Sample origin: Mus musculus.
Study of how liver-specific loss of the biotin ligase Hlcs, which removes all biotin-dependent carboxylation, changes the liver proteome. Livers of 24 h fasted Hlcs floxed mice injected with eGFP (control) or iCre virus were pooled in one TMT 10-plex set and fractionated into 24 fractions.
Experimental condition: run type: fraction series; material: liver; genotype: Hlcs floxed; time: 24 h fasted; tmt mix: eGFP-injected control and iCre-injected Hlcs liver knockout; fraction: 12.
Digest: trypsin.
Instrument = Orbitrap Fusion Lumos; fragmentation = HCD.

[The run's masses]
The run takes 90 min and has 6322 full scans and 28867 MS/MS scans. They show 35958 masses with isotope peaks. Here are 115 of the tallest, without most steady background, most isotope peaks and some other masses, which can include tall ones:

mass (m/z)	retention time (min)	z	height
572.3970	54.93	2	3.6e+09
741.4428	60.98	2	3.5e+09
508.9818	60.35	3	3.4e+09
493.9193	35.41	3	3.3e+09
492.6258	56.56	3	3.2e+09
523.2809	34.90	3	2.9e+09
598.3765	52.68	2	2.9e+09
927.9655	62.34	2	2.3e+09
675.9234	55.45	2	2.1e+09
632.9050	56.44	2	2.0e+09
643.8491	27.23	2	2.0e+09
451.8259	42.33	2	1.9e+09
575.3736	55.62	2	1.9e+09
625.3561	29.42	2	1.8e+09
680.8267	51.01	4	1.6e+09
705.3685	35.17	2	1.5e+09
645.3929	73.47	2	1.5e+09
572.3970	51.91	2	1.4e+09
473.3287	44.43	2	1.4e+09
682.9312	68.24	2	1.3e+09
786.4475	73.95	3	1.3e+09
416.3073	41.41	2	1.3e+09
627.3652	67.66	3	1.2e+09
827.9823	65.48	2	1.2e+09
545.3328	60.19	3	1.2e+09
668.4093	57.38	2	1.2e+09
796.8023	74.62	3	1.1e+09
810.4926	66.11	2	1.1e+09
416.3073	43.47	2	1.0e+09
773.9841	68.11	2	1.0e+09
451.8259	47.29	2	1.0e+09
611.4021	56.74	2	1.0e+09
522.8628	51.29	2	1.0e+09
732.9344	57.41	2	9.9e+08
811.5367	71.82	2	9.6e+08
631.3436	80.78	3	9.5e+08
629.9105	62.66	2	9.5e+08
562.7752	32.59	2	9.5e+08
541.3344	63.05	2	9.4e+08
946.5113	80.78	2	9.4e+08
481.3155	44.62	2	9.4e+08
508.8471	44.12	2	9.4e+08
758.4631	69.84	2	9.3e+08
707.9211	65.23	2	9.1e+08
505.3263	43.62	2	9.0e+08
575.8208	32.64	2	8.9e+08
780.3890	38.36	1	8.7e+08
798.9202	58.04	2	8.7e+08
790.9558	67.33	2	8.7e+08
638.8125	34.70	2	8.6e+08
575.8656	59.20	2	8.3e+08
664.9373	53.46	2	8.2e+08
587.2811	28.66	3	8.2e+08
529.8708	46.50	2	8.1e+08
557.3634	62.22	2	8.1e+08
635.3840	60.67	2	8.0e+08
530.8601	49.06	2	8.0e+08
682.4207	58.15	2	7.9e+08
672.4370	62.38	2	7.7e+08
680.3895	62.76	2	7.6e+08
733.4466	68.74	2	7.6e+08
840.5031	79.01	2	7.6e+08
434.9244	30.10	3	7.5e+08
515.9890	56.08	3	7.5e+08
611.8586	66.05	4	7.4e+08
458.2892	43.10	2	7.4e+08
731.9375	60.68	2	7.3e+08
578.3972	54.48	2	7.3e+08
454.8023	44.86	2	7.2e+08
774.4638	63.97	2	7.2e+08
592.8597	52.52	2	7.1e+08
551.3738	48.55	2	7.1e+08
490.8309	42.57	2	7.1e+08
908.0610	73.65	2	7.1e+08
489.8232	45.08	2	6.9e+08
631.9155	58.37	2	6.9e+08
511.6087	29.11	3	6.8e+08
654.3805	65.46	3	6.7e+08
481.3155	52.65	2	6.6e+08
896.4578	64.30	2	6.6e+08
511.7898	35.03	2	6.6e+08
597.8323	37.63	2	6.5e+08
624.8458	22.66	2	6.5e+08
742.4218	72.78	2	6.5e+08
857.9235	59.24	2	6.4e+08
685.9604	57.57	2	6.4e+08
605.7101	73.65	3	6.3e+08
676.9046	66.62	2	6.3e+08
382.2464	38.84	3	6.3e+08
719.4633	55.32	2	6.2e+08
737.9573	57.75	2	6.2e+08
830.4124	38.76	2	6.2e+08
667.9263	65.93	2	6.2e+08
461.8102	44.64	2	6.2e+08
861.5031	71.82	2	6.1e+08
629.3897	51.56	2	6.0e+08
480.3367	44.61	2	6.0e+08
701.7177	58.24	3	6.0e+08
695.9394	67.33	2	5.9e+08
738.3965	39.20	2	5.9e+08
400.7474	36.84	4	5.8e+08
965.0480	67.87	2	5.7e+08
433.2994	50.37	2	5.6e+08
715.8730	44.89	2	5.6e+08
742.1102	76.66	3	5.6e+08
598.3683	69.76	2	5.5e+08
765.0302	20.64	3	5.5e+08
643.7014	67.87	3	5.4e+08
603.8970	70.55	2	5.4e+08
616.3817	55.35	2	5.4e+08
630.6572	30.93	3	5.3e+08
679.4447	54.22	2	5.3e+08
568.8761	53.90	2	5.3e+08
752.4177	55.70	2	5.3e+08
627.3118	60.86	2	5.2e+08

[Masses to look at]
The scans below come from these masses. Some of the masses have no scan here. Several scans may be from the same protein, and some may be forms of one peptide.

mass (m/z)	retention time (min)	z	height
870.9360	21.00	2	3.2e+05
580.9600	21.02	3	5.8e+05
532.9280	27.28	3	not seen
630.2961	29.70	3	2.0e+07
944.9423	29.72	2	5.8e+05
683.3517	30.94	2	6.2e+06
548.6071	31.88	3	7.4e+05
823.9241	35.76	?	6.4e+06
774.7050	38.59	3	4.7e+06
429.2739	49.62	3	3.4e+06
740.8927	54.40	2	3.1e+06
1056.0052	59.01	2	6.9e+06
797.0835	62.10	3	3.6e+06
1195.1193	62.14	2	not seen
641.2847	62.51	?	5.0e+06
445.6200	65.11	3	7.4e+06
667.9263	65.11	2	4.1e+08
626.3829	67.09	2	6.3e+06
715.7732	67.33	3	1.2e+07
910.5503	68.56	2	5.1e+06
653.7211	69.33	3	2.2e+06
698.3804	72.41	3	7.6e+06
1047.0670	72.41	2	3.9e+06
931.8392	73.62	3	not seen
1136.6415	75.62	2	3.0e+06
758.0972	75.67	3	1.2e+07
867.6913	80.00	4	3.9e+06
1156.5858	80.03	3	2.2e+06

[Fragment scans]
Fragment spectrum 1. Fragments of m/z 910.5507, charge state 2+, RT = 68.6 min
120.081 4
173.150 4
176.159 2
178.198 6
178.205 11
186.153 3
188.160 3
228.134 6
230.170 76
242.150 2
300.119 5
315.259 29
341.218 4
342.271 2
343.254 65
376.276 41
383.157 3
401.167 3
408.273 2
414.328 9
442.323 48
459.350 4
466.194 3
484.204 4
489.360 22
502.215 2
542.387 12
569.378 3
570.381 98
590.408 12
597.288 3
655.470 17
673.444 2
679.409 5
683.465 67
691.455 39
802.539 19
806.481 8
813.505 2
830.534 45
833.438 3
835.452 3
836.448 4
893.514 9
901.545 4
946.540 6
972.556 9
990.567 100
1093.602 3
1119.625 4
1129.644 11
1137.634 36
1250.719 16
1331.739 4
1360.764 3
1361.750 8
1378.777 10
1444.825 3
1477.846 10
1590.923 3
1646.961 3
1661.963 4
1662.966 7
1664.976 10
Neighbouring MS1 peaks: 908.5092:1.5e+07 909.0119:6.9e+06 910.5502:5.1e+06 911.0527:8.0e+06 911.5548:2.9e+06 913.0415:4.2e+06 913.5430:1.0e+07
Best match: [+229.1629]-LVQLFPSDTTLK[+229.1629] (prob. 99%)
Protein: Aspartyl/asparaginyl beta-hydroxylase (Asph, Q8BSY0)
Assigned peaks: 376.276 [y1] | 489.360 [y2] | 590.408 [y3] | 691.455 [y4] | 806.481 [y5] | 893.514 [y6] | 990.567 [y7] | 1137.634 [y8] | 1250.719 [y9] | 1378.777 [y10] | 1477.846 [y11] | 343.254 [b1] | 442.323 [b2] | 570.381 [b3] | 683.465 [b4] | 830.534 [b5] | 1129.644 [b8] | 1331.739 [b10] | 1444.825 [b11] | 673.444 [y4-H2O] | 972.556 [y7-H2O] | 1119.625 [y8-H2O] | 1360.764 [y10-H2O] | 1361.750 [y10-NH3] | 813.505 [b5-NH3] | 315.259 [a1] | 414.328 [a2] | 542.387 [a3] | 655.470 [a4] | 802.539 [a5] | 901.545 [precursor-H2O²⁺] | 228.134 [VQ internal] | 242.150 [QL internal] | 300.119 [PSD internal] | 341.218 [VQL internal] | 401.167 [PSDT internal] | 502.215 [PSDTT internal] | 120.081 [imm. F] | 230.170 [whole tag]

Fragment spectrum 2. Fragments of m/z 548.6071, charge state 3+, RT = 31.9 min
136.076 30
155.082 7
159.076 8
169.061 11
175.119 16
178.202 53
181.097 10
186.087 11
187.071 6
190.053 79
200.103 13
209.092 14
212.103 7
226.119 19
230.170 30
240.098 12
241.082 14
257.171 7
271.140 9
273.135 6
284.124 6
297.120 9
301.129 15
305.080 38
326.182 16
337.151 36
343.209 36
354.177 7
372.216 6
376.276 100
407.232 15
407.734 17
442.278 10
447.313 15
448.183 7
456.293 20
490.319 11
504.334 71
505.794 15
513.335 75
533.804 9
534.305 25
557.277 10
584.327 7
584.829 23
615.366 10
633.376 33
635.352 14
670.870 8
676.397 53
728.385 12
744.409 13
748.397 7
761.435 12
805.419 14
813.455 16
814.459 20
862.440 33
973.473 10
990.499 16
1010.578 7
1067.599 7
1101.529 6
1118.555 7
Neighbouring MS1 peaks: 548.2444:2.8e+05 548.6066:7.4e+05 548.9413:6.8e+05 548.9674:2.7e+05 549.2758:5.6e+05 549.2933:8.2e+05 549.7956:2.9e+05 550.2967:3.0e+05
Best match: [+42.0106]-M[+15.9949]DATTGPVHYHK[+229.1629] (prob. 99%)
Protein: Glutathione hydrolase 6 (Ggt6, Q6PDE7)
Assigned peaks: 376.276 [y1] | 513.335 [y2] | 257.171 [y2²⁺] | 676.397 [y3] | 813.455 [y4] | 407.232 [y4²⁺] | 533.804 [y7²⁺] | 584.327 [y8²⁺] | 190.053 [b1] | 305.080 [b2] | 241.082 [b2-CH4SO] | 136.076 [imm. Y] | 230.170 [whole tag]

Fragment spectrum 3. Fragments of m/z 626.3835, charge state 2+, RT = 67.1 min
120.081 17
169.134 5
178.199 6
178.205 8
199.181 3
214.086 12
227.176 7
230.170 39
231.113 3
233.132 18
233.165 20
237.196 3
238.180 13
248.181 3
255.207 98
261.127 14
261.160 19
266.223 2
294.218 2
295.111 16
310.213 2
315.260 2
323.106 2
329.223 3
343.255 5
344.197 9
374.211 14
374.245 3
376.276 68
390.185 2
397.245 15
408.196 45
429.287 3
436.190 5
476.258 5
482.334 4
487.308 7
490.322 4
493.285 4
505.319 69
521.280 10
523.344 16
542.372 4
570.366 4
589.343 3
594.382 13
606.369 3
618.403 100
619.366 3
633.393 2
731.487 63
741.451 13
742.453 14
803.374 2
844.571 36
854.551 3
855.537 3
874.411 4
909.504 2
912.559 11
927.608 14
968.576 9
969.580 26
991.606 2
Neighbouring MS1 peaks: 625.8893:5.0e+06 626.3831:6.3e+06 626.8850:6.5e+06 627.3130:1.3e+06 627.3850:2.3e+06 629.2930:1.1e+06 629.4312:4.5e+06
Best match: LFM[+15.9949]LLLEK[+229.1629] (prob. 99%)
Protein: DNA damage-binding protein 1 (Ddb1, Q3U1J4)
Assigned peaks: 376.276 [y1] | 505.319 [y2] | 618.403 [y3] | 731.487 [y4] | 844.571 [y5] | 991.606 [y6] | 261.160 [b2] | 408.196 [b3] | 521.280 [b4] | 487.308 [y2-H2O] | 927.608 [y6-CH4SO] | 344.197 [b3-CH4SO] | 390.185 [b3-H2O] | 570.366 [b5-CH4SO] | 233.165 [a2] | 493.285 [a4] | 594.382 [precursor-CH4SO²⁺] | 199.181 [LL-CO internal] | 227.176 [LL internal] | 233.132 [M[+15.9949]L-CO internal] | 261.127 [M[+15.9949]L internal] | 295.111 [FM[+15.9949] internal] | 374.211 [M[+15.9949]LL internal] | 120.081 [imm. F] | 230.170 [whole tag]

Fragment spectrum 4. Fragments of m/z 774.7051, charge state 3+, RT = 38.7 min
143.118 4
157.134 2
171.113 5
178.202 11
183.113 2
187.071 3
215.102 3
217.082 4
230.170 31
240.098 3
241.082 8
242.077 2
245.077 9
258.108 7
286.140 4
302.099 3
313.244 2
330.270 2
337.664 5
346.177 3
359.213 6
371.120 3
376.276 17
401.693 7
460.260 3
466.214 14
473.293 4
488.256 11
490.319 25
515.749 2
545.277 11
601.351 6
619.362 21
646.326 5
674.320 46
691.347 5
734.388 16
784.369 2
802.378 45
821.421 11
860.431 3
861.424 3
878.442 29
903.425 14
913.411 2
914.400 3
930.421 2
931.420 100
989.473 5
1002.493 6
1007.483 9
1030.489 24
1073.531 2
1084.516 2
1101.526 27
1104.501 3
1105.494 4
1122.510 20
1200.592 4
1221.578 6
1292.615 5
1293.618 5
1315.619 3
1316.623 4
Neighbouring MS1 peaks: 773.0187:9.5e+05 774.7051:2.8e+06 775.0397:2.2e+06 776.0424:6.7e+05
Best match: [+229.1629]-EEGEQEVAVDEGSDENK[+229.1629] (prob. 99%)
Protein: High mobility group nucleosome-binding domain-containing protein 5 (Hmgn5, Q9JL35)
Assigned peaks: 376.276 [y1] | 490.319 [y2] | 619.362 [y3] | 734.388 [y4] | 821.421 [y5] | 878.442 [y6] | 1007.483 [y7] | 1122.510 [y8] | 1221.578 [y9] | 1292.615 [y10] | 359.213 [b1] | 488.256 [b2] | 545.277 [b3] | 674.320 [b4] | 802.378 [b5] | 931.420 [b6] | 1030.489 [b7] | 1101.526 [b8] | 1200.592 [b9] | 1315.619 [b10] | 473.293 [y2-NH3] | 601.351 [y3-H2O] | 860.431 [y6-H2O] | 989.473 [y7-H2O] | 1104.501 [y8-H2O] | 1105.494 [y8-NH3] | 784.369 [b5-H2O] | 913.411 [b6-H2O] | 914.400 [b6-NH3] | 460.260 [a2] | 646.326 [a4] | 903.425 [a6] | 1002.493 [a7] | 1073.531 [a8] | 143.118 [VA-CO internal] | 171.113 [VA internal] | 187.071 [EG internal] | 215.102 [VD internal] | 217.082 [DE-CO internal] | 240.098 [EQ-H2O internal] | 245.077 [DE internal] | 258.108 [EQ internal] | 286.140 [AVD internal] | 302.099 [DEG internal] | 230.170 [whole tag] | 1293.618 [y10 M+1] | 1316.623 [b10 M+1]

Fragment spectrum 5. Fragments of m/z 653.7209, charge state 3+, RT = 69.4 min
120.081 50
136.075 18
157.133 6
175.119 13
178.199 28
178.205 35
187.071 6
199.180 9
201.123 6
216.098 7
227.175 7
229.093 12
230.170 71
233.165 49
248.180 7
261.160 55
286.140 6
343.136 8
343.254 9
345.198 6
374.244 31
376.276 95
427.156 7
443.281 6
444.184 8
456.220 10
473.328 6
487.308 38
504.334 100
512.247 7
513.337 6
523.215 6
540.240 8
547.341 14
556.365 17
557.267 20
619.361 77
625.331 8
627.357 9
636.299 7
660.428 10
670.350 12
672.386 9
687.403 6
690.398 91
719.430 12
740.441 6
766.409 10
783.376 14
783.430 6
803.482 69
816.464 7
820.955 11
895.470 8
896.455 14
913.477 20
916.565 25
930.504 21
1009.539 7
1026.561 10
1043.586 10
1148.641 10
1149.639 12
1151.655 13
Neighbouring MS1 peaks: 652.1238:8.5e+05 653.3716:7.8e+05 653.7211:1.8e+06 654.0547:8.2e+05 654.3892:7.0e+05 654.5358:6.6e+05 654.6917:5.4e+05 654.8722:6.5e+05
Best match: IFLLTNNNLLLADQK[+229.1629] (prob. 99%)
Protein: Unconventional myosin-Ib (Myo1b, P46735)
Assigned peaks: 376.276 [y1] | 504.334 [y2] | 619.361 [y3] | 690.398 [y4] | 803.482 [y5] | 916.565 [y6] | 261.160 [b2] | 374.244 [b3] | 816.464 [b7] | 930.504 [b8] | 1043.586 [b9] | 487.308 [y2-NH3] | 672.386 [y4-H2O] | 913.477 [b8-NH3] | 1026.561 [b9-NH3] | 233.165 [a2] | 187.071 [AD internal] | 199.180 [LL-CO internal] | 216.098 [TN internal] | 227.175 [LL internal] | 229.093 [NN internal] | 343.136 [NNN internal] | 444.184 [TNNN internal] | 456.220 [NNNL internal] | 120.081 [imm. F] | 230.170 [whole tag]

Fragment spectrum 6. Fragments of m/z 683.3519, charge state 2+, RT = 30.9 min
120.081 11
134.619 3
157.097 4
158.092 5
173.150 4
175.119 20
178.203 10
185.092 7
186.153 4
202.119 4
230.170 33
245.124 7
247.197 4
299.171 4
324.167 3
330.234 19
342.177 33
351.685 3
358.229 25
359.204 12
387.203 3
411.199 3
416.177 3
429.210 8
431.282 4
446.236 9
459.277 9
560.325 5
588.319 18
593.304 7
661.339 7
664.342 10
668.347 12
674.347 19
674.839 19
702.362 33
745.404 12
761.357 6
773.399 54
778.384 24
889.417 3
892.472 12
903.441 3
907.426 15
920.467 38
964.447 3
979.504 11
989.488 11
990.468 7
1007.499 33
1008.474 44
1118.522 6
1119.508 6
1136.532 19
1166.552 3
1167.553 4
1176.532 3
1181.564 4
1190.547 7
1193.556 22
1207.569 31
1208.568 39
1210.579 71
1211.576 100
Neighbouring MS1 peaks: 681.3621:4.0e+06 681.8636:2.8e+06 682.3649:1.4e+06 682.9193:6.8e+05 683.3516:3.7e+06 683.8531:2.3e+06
Best match: [+229.1629]-QTENAFSPSR (prob. 99%)
Protein: a variant or close relative of Caldesmon 1 (Cald1, E9QA15)
Assigned peaks: 175.119 [y1] | 359.204 [y3] | 446.236 [y4] | 593.304 [y5] | 664.342 [y6] | 778.384 [y7] | 907.426 [y8] | 1008.474 [y9] | 358.229 [b1] | 459.277 [b2] | 588.319 [b3] | 702.362 [b4] | 773.399 [b5] | 920.467 [b6] | 1007.499 [b7] | 158.092 [y1-NH3] | 245.124 [y2-NH3] | 342.177 [y3-NH3] | 429.210 [y4-NH3] | 761.357 [y7-NH3] | 889.417 [y8-H2O] | 903.441 [b6-NH3] | 989.488 [b7-H2O] | 990.468 [b7-NH3] | 330.234 [a1] | 431.282 [a2] | 560.325 [a3] | 745.404 [a5] | 892.472 [a6] | 979.504 [a7] | 674.347 [precursor-H2O²⁺] | 674.839 [precursor-NH3²⁺] | 157.097 [SP-CO internal] | 185.092 [SP internal] | 416.177 [TENA internal] | 120.081 [imm. F] | 230.170 [whole tag]

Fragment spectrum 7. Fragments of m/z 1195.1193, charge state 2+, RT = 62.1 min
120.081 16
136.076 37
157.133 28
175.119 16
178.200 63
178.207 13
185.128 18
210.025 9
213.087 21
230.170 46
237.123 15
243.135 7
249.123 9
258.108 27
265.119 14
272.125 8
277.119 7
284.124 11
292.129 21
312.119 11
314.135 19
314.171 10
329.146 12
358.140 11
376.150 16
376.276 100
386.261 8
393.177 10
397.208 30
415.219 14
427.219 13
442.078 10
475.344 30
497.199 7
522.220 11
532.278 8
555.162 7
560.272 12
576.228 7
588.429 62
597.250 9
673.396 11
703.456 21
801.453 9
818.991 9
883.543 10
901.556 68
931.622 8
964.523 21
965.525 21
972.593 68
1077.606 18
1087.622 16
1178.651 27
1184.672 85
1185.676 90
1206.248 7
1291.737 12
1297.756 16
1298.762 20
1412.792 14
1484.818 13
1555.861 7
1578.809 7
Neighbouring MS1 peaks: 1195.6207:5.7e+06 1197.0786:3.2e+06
Best match: AIETYQEAADLPDAPTDLVK[+229.1629] (prob. 99%)
Protein: Aspartyl/asparaginyl beta-hydroxylase (Asph, Q8BSY0)
Assigned peaks: 376.276 [y1] | 475.344 [y2] | 588.429 [y3] | 703.456 [y4] | 901.556 [y6] | 972.593 [y7] | 1087.622 [y8] | 1184.672 [y9] | 1297.756 [y10] | 1412.792 [y11] | 185.128 [b2] | 314.171 [b3] | 415.219 [b4] | 883.543 [y6-H2O] | 397.208 [b4-H2O] | 560.272 [b5-H2O] | 157.133 [a2] | 213.087 [PD internal] | 237.123 [TY-CO internal] | 243.135 [IE internal] | 258.108 [QE internal] | 265.119 [TY internal] | 272.125 [EAA internal] | 284.124 [PDA internal] | 292.129 [YQ internal] | 314.135 [PTD internal] | 329.146 [QEA internal] | 393.177 [TYQ internal] | 427.219 [PTDL internal] | 522.220 [ETYQ internal] | 597.250 [PDAPTD internal] | 136.076 [imm. Y] | 230.170 [whole tag] | 1185.676 [y9 M+1] | 1298.762 [y10 M+1]

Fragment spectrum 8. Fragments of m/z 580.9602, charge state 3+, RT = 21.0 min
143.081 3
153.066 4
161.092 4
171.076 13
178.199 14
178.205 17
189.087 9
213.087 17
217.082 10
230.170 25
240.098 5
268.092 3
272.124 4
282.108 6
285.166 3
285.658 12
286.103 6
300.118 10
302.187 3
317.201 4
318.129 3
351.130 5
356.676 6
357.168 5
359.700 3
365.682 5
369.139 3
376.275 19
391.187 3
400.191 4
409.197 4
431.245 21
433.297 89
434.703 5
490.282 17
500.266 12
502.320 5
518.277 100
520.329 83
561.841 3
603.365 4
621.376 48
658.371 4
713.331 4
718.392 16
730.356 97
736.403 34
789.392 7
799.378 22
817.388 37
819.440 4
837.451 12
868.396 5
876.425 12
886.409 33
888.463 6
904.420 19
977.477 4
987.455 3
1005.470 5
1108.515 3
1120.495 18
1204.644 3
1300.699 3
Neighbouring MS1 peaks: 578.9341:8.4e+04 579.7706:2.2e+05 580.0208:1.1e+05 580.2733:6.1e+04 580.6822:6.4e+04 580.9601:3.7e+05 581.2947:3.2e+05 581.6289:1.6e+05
Best match: [+229.1629]-SNSPDSSTDTSGK[+229.1629] (prob. 99%)
Protein: Poly(A) RNA polymerase, mitochondrial (Mtpap, Q9D0D3)
Assigned peaks: 376.275 [y1] | 433.297 [y2] | 520.329 [y3] | 621.376 [y4] | 736.403 [y5] | 837.451 [y6] | 317.201 [b1] | 431.245 [b2] | 518.277 [b3] | 730.356 [b5] | 817.388 [b6] | 904.420 [b7] | 1005.470 [b8] | 1120.495 [b9] | 502.320 [y3-H2O] | 603.365 [y4-H2O] | 302.187 [y4-H2O²⁺] | 718.392 [y5-H2O] | 359.700 [y5-H2O²⁺] | 819.440 [y6-H2O] | 500.266 [b3-H2O] | 713.331 [b5-NH3] | 799.378 [b6-H2O] | 886.409 [b7-H2O] | 987.455 [b8-H2O] | 490.282 [a3] | 789.392 [a6] | 876.425 [a7] | 977.477 [a8] | 161.092 [ST-CO internal] | 171.076 [ST-H2O internal] | 189.087 [ST internal] | 213.087 [PD internal] | 217.082 [TD internal] | 282.108 [SPD-H2O internal] | 300.118 [SPD internal] | 318.129 [TDT internal] | 230.170 [whole tag]

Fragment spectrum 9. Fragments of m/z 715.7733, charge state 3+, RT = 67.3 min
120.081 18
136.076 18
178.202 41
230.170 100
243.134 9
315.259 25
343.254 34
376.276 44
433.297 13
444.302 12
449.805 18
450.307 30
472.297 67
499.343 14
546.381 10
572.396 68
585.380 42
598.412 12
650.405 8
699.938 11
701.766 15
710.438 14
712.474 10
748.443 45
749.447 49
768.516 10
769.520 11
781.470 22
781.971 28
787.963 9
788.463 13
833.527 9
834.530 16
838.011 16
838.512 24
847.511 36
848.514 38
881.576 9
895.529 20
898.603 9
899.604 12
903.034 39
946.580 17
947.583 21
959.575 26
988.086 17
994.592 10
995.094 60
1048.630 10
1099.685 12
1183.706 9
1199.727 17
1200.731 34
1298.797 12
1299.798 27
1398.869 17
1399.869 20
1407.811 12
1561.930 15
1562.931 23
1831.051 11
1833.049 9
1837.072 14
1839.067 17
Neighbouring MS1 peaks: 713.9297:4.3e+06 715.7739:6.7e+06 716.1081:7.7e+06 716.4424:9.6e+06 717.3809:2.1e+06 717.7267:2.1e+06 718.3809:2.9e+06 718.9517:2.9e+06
Best match: [+229.1629]-LEIYVVTAEGLRPVK[+229.1629] (prob. 99%)
Protein: DNA damage-binding protein 1 (Ddb1, Q3U1J4)
Assigned peaks: 376.276 [y1] | 572.396 [y3] | 898.603 [y6] | 449.805 [y6²⁺] | 1199.727 [y9] | 1298.797 [y10] | 343.254 [b1] | 472.297 [b2] | 585.380 [b3] | 748.443 [b4] | 847.511 [b5] | 946.580 [b6] | 881.576 [y6-NH3] | 315.259 [a1] | 444.302 [a2] | 136.076 [imm. Y] | 230.170 [whole tag] | 848.514 [b5 M+1]

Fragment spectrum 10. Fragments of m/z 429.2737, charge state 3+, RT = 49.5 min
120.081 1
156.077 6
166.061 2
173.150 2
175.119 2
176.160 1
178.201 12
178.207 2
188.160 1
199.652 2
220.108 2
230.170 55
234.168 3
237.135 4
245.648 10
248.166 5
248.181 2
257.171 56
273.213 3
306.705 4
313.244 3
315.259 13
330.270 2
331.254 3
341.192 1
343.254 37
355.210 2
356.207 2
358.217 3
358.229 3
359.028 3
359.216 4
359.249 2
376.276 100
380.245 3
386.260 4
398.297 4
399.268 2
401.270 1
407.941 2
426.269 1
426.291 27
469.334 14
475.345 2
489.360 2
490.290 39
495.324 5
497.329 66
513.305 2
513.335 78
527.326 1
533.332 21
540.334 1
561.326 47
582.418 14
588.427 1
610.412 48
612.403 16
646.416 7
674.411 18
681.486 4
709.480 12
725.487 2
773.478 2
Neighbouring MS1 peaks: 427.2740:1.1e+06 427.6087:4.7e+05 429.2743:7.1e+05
Best match: [+229.1629]-LM[+15.9949]ALVHK[+229.1629] (prob. 99%)
Protein: Xaa-Pro aminopeptidase 3 (Xpnpep3, B7ZMP1)
Assigned peaks: 376.276 [y1] | 513.335 [y2] | 257.171 [y2²⁺] | 612.403 [y3] | 306.705 [y3²⁺] | 725.487 [y4] | 343.254 [b1] | 490.290 [b2] | 561.326 [b3] | 674.411 [b4] | 773.478 [b5] | 359.249 [y1-NH3] | 495.324 [y2-H2O] | 426.291 [b2-CH4SO] | 497.329 [b3-CH4SO] | 610.412 [b4-CH4SO] | 709.480 [b5-CH4SO] | 315.259 [a1] | 533.332 [a3] | 646.416 [a4] | 407.941 [precursor-CH4SO³⁺] | 237.135 [VH internal] | 230.170 [whole tag]

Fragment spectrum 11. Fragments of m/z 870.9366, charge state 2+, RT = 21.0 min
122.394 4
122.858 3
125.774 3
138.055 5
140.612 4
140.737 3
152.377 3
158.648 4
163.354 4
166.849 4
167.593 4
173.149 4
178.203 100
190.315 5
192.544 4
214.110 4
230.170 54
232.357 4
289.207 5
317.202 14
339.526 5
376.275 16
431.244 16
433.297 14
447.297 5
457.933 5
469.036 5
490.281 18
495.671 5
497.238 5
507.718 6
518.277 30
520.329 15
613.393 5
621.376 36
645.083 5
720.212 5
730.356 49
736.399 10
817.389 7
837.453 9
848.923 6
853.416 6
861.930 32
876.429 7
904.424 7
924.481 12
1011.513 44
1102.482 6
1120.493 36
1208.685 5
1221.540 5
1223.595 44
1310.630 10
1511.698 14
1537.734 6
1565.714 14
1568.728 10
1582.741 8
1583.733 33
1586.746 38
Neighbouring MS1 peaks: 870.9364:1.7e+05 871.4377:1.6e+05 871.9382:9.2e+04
Same neutral mass as scan 8, at another charge and at about the same time. Shared peaks include scan 8's b7, b9, y1, y2, y3, y4, y5 and y6.
Best match: [+229.1629]-SNSPDSSTDTSGK[+229.1629] (prob. 99%)
Protein: Poly(A) RNA polymerase, mitochondrial (Mtpap, Q9D0D3)
Assigned peaks: 376.275 [y1] | 433.297 [y2] | 520.329 [y3] | 621.376 [y4] | 736.399 [y5] | 837.453 [y6] | 924.481 [y7] | 1011.513 [y8] | 1223.595 [y10] | 1310.630 [y11] | 317.202 [b1] | 431.244 [b2] | 518.277 [b3] | 730.356 [b5] | 817.389 [b6] | 904.424 [b7] | 1120.493 [b9] | 1221.540 [b10] | 1102.482 [b9-H2O] | 289.207 [a1] | 490.281 [a3] | 876.429 [a7] | 861.930 [precursor-H2O²⁺] | 230.170 [whole tag]

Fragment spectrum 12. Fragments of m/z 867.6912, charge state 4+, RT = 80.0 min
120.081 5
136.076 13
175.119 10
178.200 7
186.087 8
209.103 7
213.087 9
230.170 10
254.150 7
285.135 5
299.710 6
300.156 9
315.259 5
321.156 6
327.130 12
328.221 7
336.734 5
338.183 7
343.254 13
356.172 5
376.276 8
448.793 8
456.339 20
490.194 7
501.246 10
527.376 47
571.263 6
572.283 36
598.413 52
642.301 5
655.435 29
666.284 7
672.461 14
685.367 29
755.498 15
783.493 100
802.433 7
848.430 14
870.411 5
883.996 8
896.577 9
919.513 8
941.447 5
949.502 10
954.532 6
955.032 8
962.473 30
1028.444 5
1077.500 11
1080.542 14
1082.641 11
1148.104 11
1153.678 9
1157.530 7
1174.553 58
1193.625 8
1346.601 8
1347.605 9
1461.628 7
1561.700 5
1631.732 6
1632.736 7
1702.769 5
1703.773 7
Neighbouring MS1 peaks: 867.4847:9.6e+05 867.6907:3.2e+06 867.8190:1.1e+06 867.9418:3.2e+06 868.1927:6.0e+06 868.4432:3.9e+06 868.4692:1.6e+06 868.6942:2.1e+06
Best match: [+229.1629]-LLAAGQLADALSQFHAAVDGDPDNYIAYYR (prob. 99%)
Protein: DnaJ homolog subfamily C member 3 (Dnajc3, Q91YW3)
Assigned peaks: 175.119 [y1] | 338.183 [y2] | 501.246 [y3] | 572.283 [y4] | 685.367 [y5] | 848.430 [y6] | 962.473 [y7] | 1077.500 [y8] | 1174.553 [y9] | 1346.601 [y11] | 1461.628 [y12] | 1631.732 [y14] | 1702.769 [y15] | 343.254 [b1] | 456.339 [b2] | 527.376 [b3] | 598.413 [b4] | 655.435 [b5] | 783.493 [b6] | 896.577 [b7] | 1082.641 [b9] | 1153.678 [b10] | 954.532 [b17²⁺] | 321.156 [y2-NH3] | 1157.530 [y9-NH3] | 315.259 [a1] | 755.498 [a6] | 186.087 [GQ internal] | 209.103 [HA internal] | 213.087 [DP internal] | 285.135 [FH internal] | 300.156 [LAD internal] | 327.130 [PDN internal] | 356.172 [FHA internal] | 490.194 [PDNY internal] | 120.081 [imm. F] | 136.076 [imm. Y] | 230.170 [whole tag] | 955.032 [b17²⁺ M+1] | 1347.605 [y11 M+1] | 1632.736 [y14 M+1] | 1703.773 [y15 M+1]

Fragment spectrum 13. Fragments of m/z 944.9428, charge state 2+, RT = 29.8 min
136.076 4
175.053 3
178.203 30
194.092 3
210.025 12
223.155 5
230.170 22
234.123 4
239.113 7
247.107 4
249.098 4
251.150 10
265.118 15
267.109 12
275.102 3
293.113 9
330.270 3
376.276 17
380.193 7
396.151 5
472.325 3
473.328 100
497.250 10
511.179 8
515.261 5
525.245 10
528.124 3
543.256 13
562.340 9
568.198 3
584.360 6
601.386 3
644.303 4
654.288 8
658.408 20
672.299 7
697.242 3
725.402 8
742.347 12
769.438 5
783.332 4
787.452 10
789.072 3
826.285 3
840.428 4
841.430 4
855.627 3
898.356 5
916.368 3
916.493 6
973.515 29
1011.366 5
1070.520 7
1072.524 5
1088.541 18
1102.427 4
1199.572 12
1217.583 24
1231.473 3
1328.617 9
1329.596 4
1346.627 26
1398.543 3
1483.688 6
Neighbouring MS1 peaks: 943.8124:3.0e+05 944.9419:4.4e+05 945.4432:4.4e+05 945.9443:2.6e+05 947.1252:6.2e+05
Best match: EYLHEEDGEEGQPK[+229.1629] (prob. 99%)
Protein: High mobility group nucleosome-binding domain-containing protein 5 (Hmgn5, Q9JL35)
Assigned peaks: 376.276 [y1] | 473.328 [y2] | 601.386 [y3] | 658.408 [y4] | 787.452 [y5] | 916.493 [y6] | 973.515 [y7] | 1088.541 [y8] | 1217.583 [y9] | 1346.627 [y10] | 1483.688 [y11] | 742.347 [y11²⁺] | 293.113 [b2] | 543.256 [b4] | 672.299 [b5] | 916.368 [b7] | 1102.427 [b9] | 1231.473 [b10] | 584.360 [y3-NH3] | 769.438 [y5-H2O] | 1199.572 [y9-H2O] | 1328.617 [y10-H2O] | 1329.596 [y10-NH3] | 275.102 [b2-H2O] | 525.245 [b4-H2O] | 654.288 [b5-H2O] | 783.332 [b6-H2O] | 898.356 [b7-H2O] | 1398.543 [b12-H2O] | 265.118 [a2] | 515.261 [a4] | 644.303 [a5] | 223.155 [LH-CO internal] | 239.113 [HE-CO internal] | 249.098 [HE-H2O internal] | 251.150 [LH internal] | 267.109 [HE internal] | 380.193 [LHE internal] | 396.151 [HEE internal] | 511.179 [HEED internal] | 136.076 [imm. Y] | 230.170 [whole tag]

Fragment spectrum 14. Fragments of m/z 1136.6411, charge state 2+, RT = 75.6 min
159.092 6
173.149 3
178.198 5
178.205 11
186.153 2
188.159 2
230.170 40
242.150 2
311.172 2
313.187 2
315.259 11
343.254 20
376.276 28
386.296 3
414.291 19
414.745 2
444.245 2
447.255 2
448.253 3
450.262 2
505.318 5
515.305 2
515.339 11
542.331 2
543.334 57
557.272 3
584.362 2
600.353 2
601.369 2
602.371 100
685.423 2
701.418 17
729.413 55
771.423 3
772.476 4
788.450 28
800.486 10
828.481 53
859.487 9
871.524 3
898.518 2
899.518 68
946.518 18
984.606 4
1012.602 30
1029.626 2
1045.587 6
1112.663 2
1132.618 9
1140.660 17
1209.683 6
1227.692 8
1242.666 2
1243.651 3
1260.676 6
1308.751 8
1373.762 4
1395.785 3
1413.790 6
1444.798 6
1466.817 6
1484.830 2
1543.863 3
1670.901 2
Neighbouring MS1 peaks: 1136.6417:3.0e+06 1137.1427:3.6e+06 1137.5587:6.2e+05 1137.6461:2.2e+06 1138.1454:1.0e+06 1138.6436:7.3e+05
Best match: [+229.1629]-LAEWVAIQSVSAWPEK[+229.1629] (prob. 99%)
Protein: Cytosolic non-specific dipeptidase (Cndp2, Q9D1A2)
Assigned peaks: 376.276 [y1] | 505.318 [y2] | 602.371 [y3] | 788.450 [y4] | 859.487 [y5] | 946.518 [y6] | 1045.587 [y7] | 1132.618 [y8] | 1260.676 [y9] | 1373.762 [y10] | 1444.798 [y11] | 1543.863 [y12] | 343.254 [b1] | 414.291 [b2] | 543.334 [b3] | 729.413 [b4] | 828.481 [b5] | 899.518 [b6] | 1012.602 [b7] | 1140.660 [b8] | 1227.692 [b9] | 1413.790 [b11] | 1484.830 [b12] | 1670.901 [b13] | 584.362 [y3-H2O] | 771.423 [y4-NH3] | 1242.666 [y9-H2O] | 1243.651 [y9-NH3] | 1209.683 [b9-H2O] | 1308.751 [b10-H2O] | 1395.785 [b11-H2O] | 1466.817 [b12-H2O] | 315.259 [a1] | 386.296 [a2] | 515.339 [a3] | 701.418 [a4] | 800.486 [a5] | 871.524 [a6] | 984.606 [a7] | 1112.663 [a8] | 242.150 [IQ internal] | 313.187 [AIQ internal] | 159.092 [imm. W] | 230.170 [whole tag]

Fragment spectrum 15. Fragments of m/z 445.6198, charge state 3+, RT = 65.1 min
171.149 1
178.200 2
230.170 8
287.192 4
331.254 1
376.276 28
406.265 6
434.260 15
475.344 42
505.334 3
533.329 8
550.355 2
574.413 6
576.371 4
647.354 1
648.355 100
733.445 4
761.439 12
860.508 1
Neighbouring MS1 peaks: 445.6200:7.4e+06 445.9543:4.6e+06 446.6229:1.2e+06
Best match: [+229.1629]-GFVDLVVK[+229.1629] (prob. 99%)
Protein: NADH-cytochrome b5 reductase 3 (Cyb5r3, Q9DCN2)
Assigned peaks: 376.276 [y1] | 475.344 [y2] | 574.413 [y3] | 287.192 [b1] | 434.260 [b2] | 533.329 [b3] | 648.355 [b4] | 761.439 [b5] | 860.508 [b6] | 406.265 [a2] | 505.334 [a3] | 733.445 [a5] | 230.170 [whole tag]

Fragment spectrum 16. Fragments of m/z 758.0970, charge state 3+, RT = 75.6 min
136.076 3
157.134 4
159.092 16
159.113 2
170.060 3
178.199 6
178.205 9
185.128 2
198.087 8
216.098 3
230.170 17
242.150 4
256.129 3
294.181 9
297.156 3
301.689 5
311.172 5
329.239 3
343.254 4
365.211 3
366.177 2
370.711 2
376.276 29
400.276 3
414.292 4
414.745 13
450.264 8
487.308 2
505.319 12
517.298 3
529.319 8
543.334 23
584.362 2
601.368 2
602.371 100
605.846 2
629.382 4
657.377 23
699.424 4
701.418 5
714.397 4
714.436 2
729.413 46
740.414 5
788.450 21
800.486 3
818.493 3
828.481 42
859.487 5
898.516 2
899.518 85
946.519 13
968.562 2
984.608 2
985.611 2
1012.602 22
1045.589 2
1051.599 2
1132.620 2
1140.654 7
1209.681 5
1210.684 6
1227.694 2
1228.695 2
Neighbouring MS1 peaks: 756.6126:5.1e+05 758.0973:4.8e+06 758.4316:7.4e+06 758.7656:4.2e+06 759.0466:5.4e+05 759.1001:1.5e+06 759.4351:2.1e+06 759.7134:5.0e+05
The same neutral mass as scan 14, in a different charge state and at about the same time. Shared peaks include that scan's y1, y2, y3, y4, y5, y6, y7 and y8.
Best match: [+229.1629]-LAEWVAIQSVSAWPEK[+229.1629] (prob. 99%)
Protein: Cytosolic non-specific dipeptidase (Cndp2, Q9D1A2)
Assigned peaks: 376.276 [y1] | 505.319 [y2] | 602.371 [y3] | 301.689 [y3²⁺] | 788.450 [y4] | 859.487 [y5] | 946.519 [y6] | 1045.589 [y7] | 1132.620 [y8] | 343.254 [b1] | 414.292 [b2] | 543.334 [b3] | 729.413 [b4] | 828.481 [b5] | 899.518 [b6] | 1012.602 [b7] | 1140.654 [b8] | 1227.694 [b9] | 487.308 [y2-H2O] | 584.362 [y3-H2O] | 1209.681 [b9-H2O] | 701.418 [a4] | 800.486 [a5] | 984.608 [a7] | 157.134 [AI-CO internal] | 185.128 [AI internal] | 198.087 [QS-H2O internal] | 216.098 [QS internal] | 242.150 [IQ internal] | 159.092 [imm. W] | 230.170 [whole tag] | 985.611 [a7 M+1] | 1210.684 [b9-H2O M+1] | 1228.695 [b9 M+1]

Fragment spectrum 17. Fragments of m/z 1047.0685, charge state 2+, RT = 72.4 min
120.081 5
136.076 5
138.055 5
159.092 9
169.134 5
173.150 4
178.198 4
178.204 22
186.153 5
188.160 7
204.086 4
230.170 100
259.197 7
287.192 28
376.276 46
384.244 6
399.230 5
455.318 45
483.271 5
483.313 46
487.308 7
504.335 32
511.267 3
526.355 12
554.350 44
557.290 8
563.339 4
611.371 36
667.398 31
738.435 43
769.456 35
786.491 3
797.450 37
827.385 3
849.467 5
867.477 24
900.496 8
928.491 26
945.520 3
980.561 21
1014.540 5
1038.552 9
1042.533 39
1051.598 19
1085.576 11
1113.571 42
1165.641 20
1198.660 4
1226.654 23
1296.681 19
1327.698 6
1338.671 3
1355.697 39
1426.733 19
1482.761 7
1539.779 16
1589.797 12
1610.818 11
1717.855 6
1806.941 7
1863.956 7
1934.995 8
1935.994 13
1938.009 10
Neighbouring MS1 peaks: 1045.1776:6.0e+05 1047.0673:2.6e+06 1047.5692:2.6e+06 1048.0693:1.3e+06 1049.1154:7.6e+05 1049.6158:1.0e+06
Best match: [+229.1629]-GPVAGWMNALEAYQK[+229.1629] (prob. 99%)
Protein: Cytosolic non-specific dipeptidase (Cndp2, Q9D1A2)
Assigned peaks: 376.276 [y1] | 504.335 [y2] | 667.398 [y3] | 738.435 [y4] | 867.477 [y5] | 980.561 [y6] | 1051.598 [y7] | 1165.641 [y8] | 1296.681 [y9] | 1482.761 [y10] | 1539.779 [y11] | 1610.818 [y12] | 1806.941 [y14] | 287.192 [b1] | 384.244 [b2] | 483.313 [b3] | 554.350 [b4] | 611.371 [b5] | 797.450 [b6] | 928.491 [b7] | 1042.533 [b8] | 1113.571 [b9] | 1226.654 [b10] | 1355.697 [b11] | 1426.733 [b12] | 1589.797 [b13] | 1717.855 [b14] | 487.308 [y2-NH3] | 849.467 [y5-H2O] | 1338.671 [b11-NH3] | 259.197 [a1] | 455.318 [a3] | 526.355 [a4] | 769.456 [a6] | 900.496 [a7] | 1014.540 [a8] | 1085.576 [a9] | 1198.660 [a10] | 1327.698 [a11] | 1038.552 [precursor-NH3²⁺] | 511.267 [PVAGW internal] | 136.076 [imm. Y] | 159.092 [imm. W] | 230.170 [whole tag]

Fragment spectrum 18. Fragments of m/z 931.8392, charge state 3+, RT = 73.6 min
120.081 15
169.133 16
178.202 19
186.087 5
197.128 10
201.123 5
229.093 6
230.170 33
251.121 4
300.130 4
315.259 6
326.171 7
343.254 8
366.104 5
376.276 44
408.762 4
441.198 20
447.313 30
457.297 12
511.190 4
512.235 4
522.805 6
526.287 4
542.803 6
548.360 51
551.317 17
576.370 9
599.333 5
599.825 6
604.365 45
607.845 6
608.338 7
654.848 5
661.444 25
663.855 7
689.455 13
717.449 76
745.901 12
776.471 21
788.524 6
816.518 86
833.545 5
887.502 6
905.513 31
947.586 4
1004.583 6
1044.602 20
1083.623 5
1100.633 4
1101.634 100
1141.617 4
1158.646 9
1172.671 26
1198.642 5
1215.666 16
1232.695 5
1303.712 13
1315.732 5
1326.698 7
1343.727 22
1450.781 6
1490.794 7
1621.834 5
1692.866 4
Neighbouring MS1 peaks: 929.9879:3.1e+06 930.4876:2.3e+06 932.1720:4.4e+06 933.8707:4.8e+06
Best match: [+229.1629]-INFLVNNGGGQFMAPVEDITAK[+229.1629] (prob. 99%)
Protein: Peroxisomal trans-2-enoyl-CoA reductase (Pecr, Q99MZ7)
Assigned peaks: 376.276 [y1] | 447.313 [y2] | 548.360 [y3] | 661.444 [y4] | 776.471 [y5] | 905.513 [y6] | 1004.583 [y7] | 551.317 [y8²⁺] | 1172.671 [y9] | 1303.712 [y10] | 1450.781 [y11] | 343.254 [b1] | 457.297 [b2] | 604.365 [b3] | 717.449 [b4] | 816.518 [b5] | 1044.602 [b7] | 1101.634 [b8] | 1158.646 [b9] | 1215.666 [b10] | 1343.727 [b11] | 1490.794 [b12] | 1621.834 [b13] | 1692.866 [b14] | 887.502 [y6-H2O] | 542.803 [y8-NH3²⁺] | 1083.623 [b8-H2O] | 1141.617 [b9-NH3] | 1198.642 [b10-NH3] | 1326.698 [b11-NH3] | 315.259 [a1] | 576.370 [a3] | 689.455 [a4] | 788.524 [a5] | 1315.732 [a11] | 169.133 [PV-CO internal] | 186.087 [GQ internal] | 197.128 [PV internal] | 229.093 [NN internal] | 300.130 [GGGQ internal] | 326.171 [PVE internal] | 441.198 [PVED internal] | 120.081 [imm. F] | 230.170 [whole tag]

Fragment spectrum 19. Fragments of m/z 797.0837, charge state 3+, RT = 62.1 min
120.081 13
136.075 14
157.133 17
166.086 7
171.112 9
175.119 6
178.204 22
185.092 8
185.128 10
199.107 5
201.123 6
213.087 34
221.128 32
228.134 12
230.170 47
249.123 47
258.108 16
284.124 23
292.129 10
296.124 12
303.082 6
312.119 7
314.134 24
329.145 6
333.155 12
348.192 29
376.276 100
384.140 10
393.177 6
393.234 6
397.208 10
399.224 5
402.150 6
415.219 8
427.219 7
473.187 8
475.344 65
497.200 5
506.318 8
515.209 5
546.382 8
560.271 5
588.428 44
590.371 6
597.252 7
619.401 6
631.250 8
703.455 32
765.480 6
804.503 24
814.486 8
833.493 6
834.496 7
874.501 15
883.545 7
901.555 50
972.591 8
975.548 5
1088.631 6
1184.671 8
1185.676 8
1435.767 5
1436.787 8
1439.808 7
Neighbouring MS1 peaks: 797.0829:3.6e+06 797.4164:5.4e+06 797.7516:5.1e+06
The same neutral mass as scan 7, at another charge and at about the same time. Recurring here: scan 7's b4, y1, y2, y3, y4, y6, y7 and y9.
Best match: AIETYQEAADLPDAPTDLVK[+229.1629] (prob. 99%)
Protein: Aspartyl/asparaginyl beta-hydroxylase (Asph, Q8BSY0)
Assigned peaks: 376.276 [y1] | 475.344 [y2] | 588.428 [y3] | 703.455 [y4] | 804.503 [y5] | 901.555 [y6] | 972.591 [y7] | 1184.671 [y9] | 185.128 [b2] | 415.219 [b4] | 883.545 [y6-H2O] | 397.208 [b4-H2O] | 560.271 [b5-H2O] | 157.133 [a2] | 171.112 [PT-CO internal] | 185.092 [PD-CO internal] | 199.107 [PT internal] | 213.087 [PD internal] | 258.108 [QE internal] | 284.124 [PDA internal] | 292.129 [YQ internal] | 296.124 [PTD-H2O internal] | 314.134 [PTD internal] | 329.145 [QEA internal] | 393.177 [TYQ internal] | 427.219 [PTDL internal] | 597.252 [PDAPTD internal] | 136.075 [imm. Y] | 230.170 [whole tag] | 1185.676 [y9 M+1]

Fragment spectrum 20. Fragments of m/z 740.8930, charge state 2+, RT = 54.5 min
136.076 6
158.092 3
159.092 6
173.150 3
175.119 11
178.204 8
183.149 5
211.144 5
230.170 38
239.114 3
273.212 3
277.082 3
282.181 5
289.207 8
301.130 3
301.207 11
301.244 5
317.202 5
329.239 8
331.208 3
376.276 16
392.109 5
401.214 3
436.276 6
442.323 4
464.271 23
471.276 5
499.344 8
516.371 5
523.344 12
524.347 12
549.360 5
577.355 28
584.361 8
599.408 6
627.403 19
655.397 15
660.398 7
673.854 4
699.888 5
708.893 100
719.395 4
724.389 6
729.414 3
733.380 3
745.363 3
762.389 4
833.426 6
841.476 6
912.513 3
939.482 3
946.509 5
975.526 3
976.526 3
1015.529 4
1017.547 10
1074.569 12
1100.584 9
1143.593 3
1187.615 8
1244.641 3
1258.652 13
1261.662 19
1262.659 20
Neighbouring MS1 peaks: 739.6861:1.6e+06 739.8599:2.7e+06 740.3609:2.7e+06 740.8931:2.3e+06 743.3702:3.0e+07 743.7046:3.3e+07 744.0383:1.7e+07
Best match: [+229.1629]-SM[+15.9949]ALAWASSGVR (prob. 90%)
Protein: Peroxisomal trans-2-enoyl-CoA reductase (Pecr, Q99MZ7)
Assigned peaks: 175.119 [y1] | 331.208 [y3] | 762.389 [y7] | 833.426 [y8] | 946.509 [y9] | 1017.547 [y10] | 317.202 [b1] | 719.395 [b5] | 158.092 [y1-NH3] | 401.214 [y4-NH3] | 745.363 [y7-NH3] | 1100.584 [y11-CH4SO] | 471.276 [b3-CH4SO] | 584.361 [b4-CH4SO] | 655.397 [b5-CH4SO] | 841.476 [b6-CH4SO] | 912.513 [b7-CH4SO] | 1143.593 [b10-CH4SO] | 289.207 [a1] | 708.893 [precursor-CH4SO²⁺] | 159.092 [imm. W] | 230.170 [whole tag]

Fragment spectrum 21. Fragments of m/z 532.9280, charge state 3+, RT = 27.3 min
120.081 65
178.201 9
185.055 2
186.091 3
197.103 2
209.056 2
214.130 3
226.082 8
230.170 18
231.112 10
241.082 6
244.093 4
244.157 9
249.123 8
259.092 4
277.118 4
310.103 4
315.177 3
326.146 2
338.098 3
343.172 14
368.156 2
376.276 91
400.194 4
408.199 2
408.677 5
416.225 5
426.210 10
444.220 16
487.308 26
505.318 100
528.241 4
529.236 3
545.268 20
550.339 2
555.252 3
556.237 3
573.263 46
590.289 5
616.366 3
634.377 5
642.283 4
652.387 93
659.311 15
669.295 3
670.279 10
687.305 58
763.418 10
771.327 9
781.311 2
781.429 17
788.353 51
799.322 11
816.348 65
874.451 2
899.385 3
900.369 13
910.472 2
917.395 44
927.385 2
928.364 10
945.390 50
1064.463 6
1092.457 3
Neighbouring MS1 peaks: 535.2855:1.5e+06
Best match: RGETENEEFEK[+229.1629] (prob. 99%)
Protein: Caldesmon 1 (Cald1, E9QA15)
Assigned peaks: 376.276 [y1] | 505.318 [y2] | 652.387 [y3] | 781.429 [y4] | 910.472 [y5] | 214.130 [b2] | 343.172 [b3] | 444.220 [b4] | 573.263 [b5] | 687.305 [b6] | 816.348 [b7] | 408.677 [b7²⁺] | 945.390 [b8] | 1092.457 [b9] | 487.308 [y2-H2O] | 244.157 [y2-H2O²⁺] | 634.377 [y3-H2O] | 763.418 [y4-H2O] | 197.103 [b2-NH3] | 326.146 [b3-NH3] | 426.210 [b4-H2O] | 555.252 [b5-H2O] | 556.237 [b5-NH3] | 669.295 [b6-H2O] | 670.279 [b6-NH3] | 799.322 [b7-NH3] | 927.385 [b8-H2O] | 928.364 [b8-NH3] | 315.177 [a3] | 416.225 [a4] | 545.268 [a5] | 659.311 [a6] | 788.353 [a7] | 917.395 [a8] | 1064.463 [a9] | 226.082 [EN-H2O internal] | 241.082 [EE-H2O internal] | 244.093 [EN internal] | 249.123 [EF-CO internal] | 259.092 [EE internal] | 277.118 [EF internal] | 120.081 [imm. F] | 230.170 [whole tag]

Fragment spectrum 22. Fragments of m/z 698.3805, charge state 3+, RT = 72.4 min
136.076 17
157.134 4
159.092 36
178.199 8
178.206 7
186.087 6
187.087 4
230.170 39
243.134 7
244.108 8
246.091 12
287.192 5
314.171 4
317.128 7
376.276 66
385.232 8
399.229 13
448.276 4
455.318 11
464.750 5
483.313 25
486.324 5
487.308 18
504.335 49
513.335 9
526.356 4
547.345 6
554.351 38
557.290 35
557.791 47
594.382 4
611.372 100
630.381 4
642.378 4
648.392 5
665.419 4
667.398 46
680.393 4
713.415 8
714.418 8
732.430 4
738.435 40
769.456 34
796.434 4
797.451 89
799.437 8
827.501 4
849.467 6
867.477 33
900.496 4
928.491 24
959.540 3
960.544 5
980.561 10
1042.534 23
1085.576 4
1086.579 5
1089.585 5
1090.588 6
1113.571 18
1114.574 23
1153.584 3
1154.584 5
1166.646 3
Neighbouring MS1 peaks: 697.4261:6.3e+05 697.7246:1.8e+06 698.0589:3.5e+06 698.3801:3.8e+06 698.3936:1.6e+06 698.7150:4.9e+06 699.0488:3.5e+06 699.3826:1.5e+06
Same neutral mass as scan 17, at another charge and at about the same time. The peaks in common include that scan's b8, b9, y1, y2, y3, y4, y5 and y6.
Best match: [+229.1629]-GPVAGWMNALEAYQK[+229.1629] (prob. 99%)
Protein: Cytosolic non-specific dipeptidase (Cndp2, Q9D1A2)
Assigned peaks: 376.276 [y1] | 504.335 [y2] | 667.398 [y3] | 738.435 [y4] | 867.477 [y5] | 980.561 [y6] | 287.192 [b1] | 483.313 [b3] | 554.351 [b4] | 611.372 [b5] | 797.451 [b6] | 928.491 [b7] | 1042.534 [b8] | 1113.571 [b9] | 486.324 [y2-H2O] | 487.308 [y2-NH3] | 849.467 [y5-H2O] | 455.318 [a3] | 526.356 [a4] | 769.456 [a6] | 900.496 [a7] | 1085.576 [a9] | 186.087 [NA internal] | 243.134 [LE internal] | 244.108 [GW internal] | 246.091 [MN internal] | 314.171 [ALE internal] | 317.128 [MNA internal] | 136.076 [imm. Y] | 159.092 [imm. W] | 230.170 [whole tag] | 1086.579 [a9 M+1] | 1114.574 [b9 M+1]

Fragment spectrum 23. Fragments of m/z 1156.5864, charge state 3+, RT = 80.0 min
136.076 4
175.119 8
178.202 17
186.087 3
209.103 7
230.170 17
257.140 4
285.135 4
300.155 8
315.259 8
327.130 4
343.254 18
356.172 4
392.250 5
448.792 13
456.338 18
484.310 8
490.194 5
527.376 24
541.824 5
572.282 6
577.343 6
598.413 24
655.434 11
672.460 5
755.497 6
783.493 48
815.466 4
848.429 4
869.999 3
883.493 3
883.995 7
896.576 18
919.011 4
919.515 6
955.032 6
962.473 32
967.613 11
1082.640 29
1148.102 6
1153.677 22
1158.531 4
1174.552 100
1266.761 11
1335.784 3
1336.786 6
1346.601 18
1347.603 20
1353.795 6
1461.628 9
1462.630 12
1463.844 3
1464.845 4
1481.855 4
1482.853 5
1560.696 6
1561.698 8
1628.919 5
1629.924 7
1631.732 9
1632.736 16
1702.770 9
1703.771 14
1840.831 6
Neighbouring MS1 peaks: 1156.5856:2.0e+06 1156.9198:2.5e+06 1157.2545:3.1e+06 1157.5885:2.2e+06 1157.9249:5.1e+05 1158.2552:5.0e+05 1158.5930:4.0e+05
Same neutral mass as scan 12, in a different charge state and at about the same time. Shared peaks include that scan's y4, y6, y7, y9, y11, y12, y14 and y15.
Best match: [+229.1629]-LLAAGQLADALSQFHAAVDGDPDNYIAYYR (prob. 99%)
Protein: DnaJ homolog subfamily C member 3 (Dnajc3, Q91YW3)
Assigned peaks: 175.119 [y1] | 572.282 [y4] | 848.429 [y6] | 962.473 [y7] | 1174.552 [y9] | 1346.601 [y11] | 1461.628 [y12] | 1560.696 [y13] | 1631.732 [y14] | 1702.770 [y15] | 343.254 [b1] | 456.338 [b2] | 527.376 [b3] | 598.413 [b4] | 655.434 [b5] | 783.493 [b6] | 896.576 [b7] | 967.613 [b8] | 1082.640 [b9] | 1153.677 [b10] | 1266.761 [b11] | 1353.795 [b12] | 1481.855 [b13] | 1628.919 [b14] | 883.493 [b15²⁺] | 919.011 [b16²⁺] | 1335.784 [b12-H2O] | 1463.844 [b13-H2O] | 315.259 [a1] | 755.497 [a6] | 186.087 [GQ internal] | 209.103 [HA internal] | 257.140 [FH-CO internal] | 285.135 [FH internal] | 300.155 [LAD internal] | 327.130 [PDN internal] | 356.172 [FHA internal] | 490.194 [PDNY internal] | 136.076 [imm. Y] | 230.170 [whole tag] | 883.995 [b15²⁺ M+1] | 919.515 [b16²⁺ M+1] | 1347.603 [y11 M+1] | 1462.630 [y12 M+1] | 1464.845 [b13-H2O M+1] | 1482.853 [b13 M+1] | 1561.698 [y13 M+1] | 1629.924 [b14 M+1] | 1632.736 [y14 M+1] | 1703.771 [y15 M+1]

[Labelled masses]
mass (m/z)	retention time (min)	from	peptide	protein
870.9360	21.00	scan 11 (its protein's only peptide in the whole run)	[+229.1629]-SNSPDSSTDTSGK[+229.1629]	Mtpap (rests on one peptide)
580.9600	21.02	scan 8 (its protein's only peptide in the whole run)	[+229.1629]-SNSPDSSTDTSGK[+229.1629]	Mtpap (rests on one peptide)
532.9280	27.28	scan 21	RGETENEEFEK[+229.1629]	Cald1
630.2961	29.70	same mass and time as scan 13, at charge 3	EYLHEEDGEEGQPK[+229.1629]	Hmgn5
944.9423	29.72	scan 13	EYLHEEDGEEGQPK[+229.1629]	Hmgn5
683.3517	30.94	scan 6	[+229.1629]-QTENAFSPSR	a variant or close relative of Cald1
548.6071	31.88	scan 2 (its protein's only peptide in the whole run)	[+42.0106]-M[+15.9949]DATTGPVHYHK[+229.1629]	Ggt6 (rests on one peptide)
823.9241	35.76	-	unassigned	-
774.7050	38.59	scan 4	[+229.1629]-EEGEQEVAVDEGSDENK[+229.1629]	Hmgn5
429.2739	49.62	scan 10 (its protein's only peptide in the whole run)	[+229.1629]-LM[+15.9949]ALVHK[+229.1629]	Xpnpep3 (rests on one peptide)
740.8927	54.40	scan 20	[+229.1629]-SM[+15.9949]ALAWASSGVR	Pecr
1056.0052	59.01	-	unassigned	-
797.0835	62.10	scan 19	AIETYQEAADLPDAPTDLVK[+229.1629]	Asph
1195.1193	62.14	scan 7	AIETYQEAADLPDAPTDLVK[+229.1629]	Asph
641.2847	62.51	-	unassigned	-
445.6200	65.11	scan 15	[+229.1629]-GFVDLVVK[+229.1629]	Cyb5r3
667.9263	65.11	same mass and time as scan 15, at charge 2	[+229.1629]-GFVDLVVK[+229.1629]	Cyb5r3
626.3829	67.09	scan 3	LFM[+15.9949]LLLEK[+229.1629]	Ddb1
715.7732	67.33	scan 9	[+229.1629]-LEIYVVTAEGLRPVK[+229.1629]	Ddb1
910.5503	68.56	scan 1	[+229.1629]-LVQLFPSDTTLK[+229.1629]	Asph
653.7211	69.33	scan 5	IFLLTNNNLLLADQK[+229.1629]	Myo1b
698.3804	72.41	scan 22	[+229.1629]-GPVAGWMNALEAYQK[+229.1629]	Cndp2
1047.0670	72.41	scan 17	[+229.1629]-GPVAGWMNALEAYQK[+229.1629]	Cndp2
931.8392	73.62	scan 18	[+229.1629]-INFLVNNGGGQFMAPVEDITAK[+229.1629]	Pecr
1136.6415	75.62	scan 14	[+229.1629]-LAEWVAIQSVSAWPEK[+229.1629]	Cndp2
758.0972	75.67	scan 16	[+229.1629]-LAEWVAIQSVSAWPEK[+229.1629]	Cndp2
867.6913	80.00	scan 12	[+229.1629]-LLAAGQLADALSQFHAAVDGDPDNYIAYYR	Dnajc3
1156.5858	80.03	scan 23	[+229.1629]-LLAAGQLADALSQFHAAVDGDPDNYIAYYR	Dnajc3

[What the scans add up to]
- Scans 1, 7 and 19: 2 peptides of Aspartyl/asparaginyl beta-hydroxylase (Asph, Q8BSY0). These scans cover residues 384-403 and 429-440 of its 741 residues.
- Scans 3 and 9: 2 peptides of DNA damage-binding protein 1 (Ddb1, Q3U1J4). These scans cover residues 39-53 and 280-287 of its 1140 residues.
- Scans 4 and 13: 2 peptides of High mobility group nucleosome-binding domain-containing protein 5 (Hmgn5, Q9JL35). These scans cover residues 291-304 and 364-380 of its 406 residues.
- Scans 6 and 21: 2 peptides of Caldesmon 1 (Cald1, E9QA15) or of its close relatives.
- Scans 14, 16, 17 and 22: 2 peptides of Cytosolic non-specific dipeptidase (Cndp2, Q9D1A2). These scans cover residues 22-37 and 135-149 of its 475 residues.
- Scans 18 and 20: 2 peptides of Peroxisomal trans-2-enoyl-CoA reductase (Pecr, Q99MZ7). These scans cover residues 101-122 and 184-195 of its 303 residues.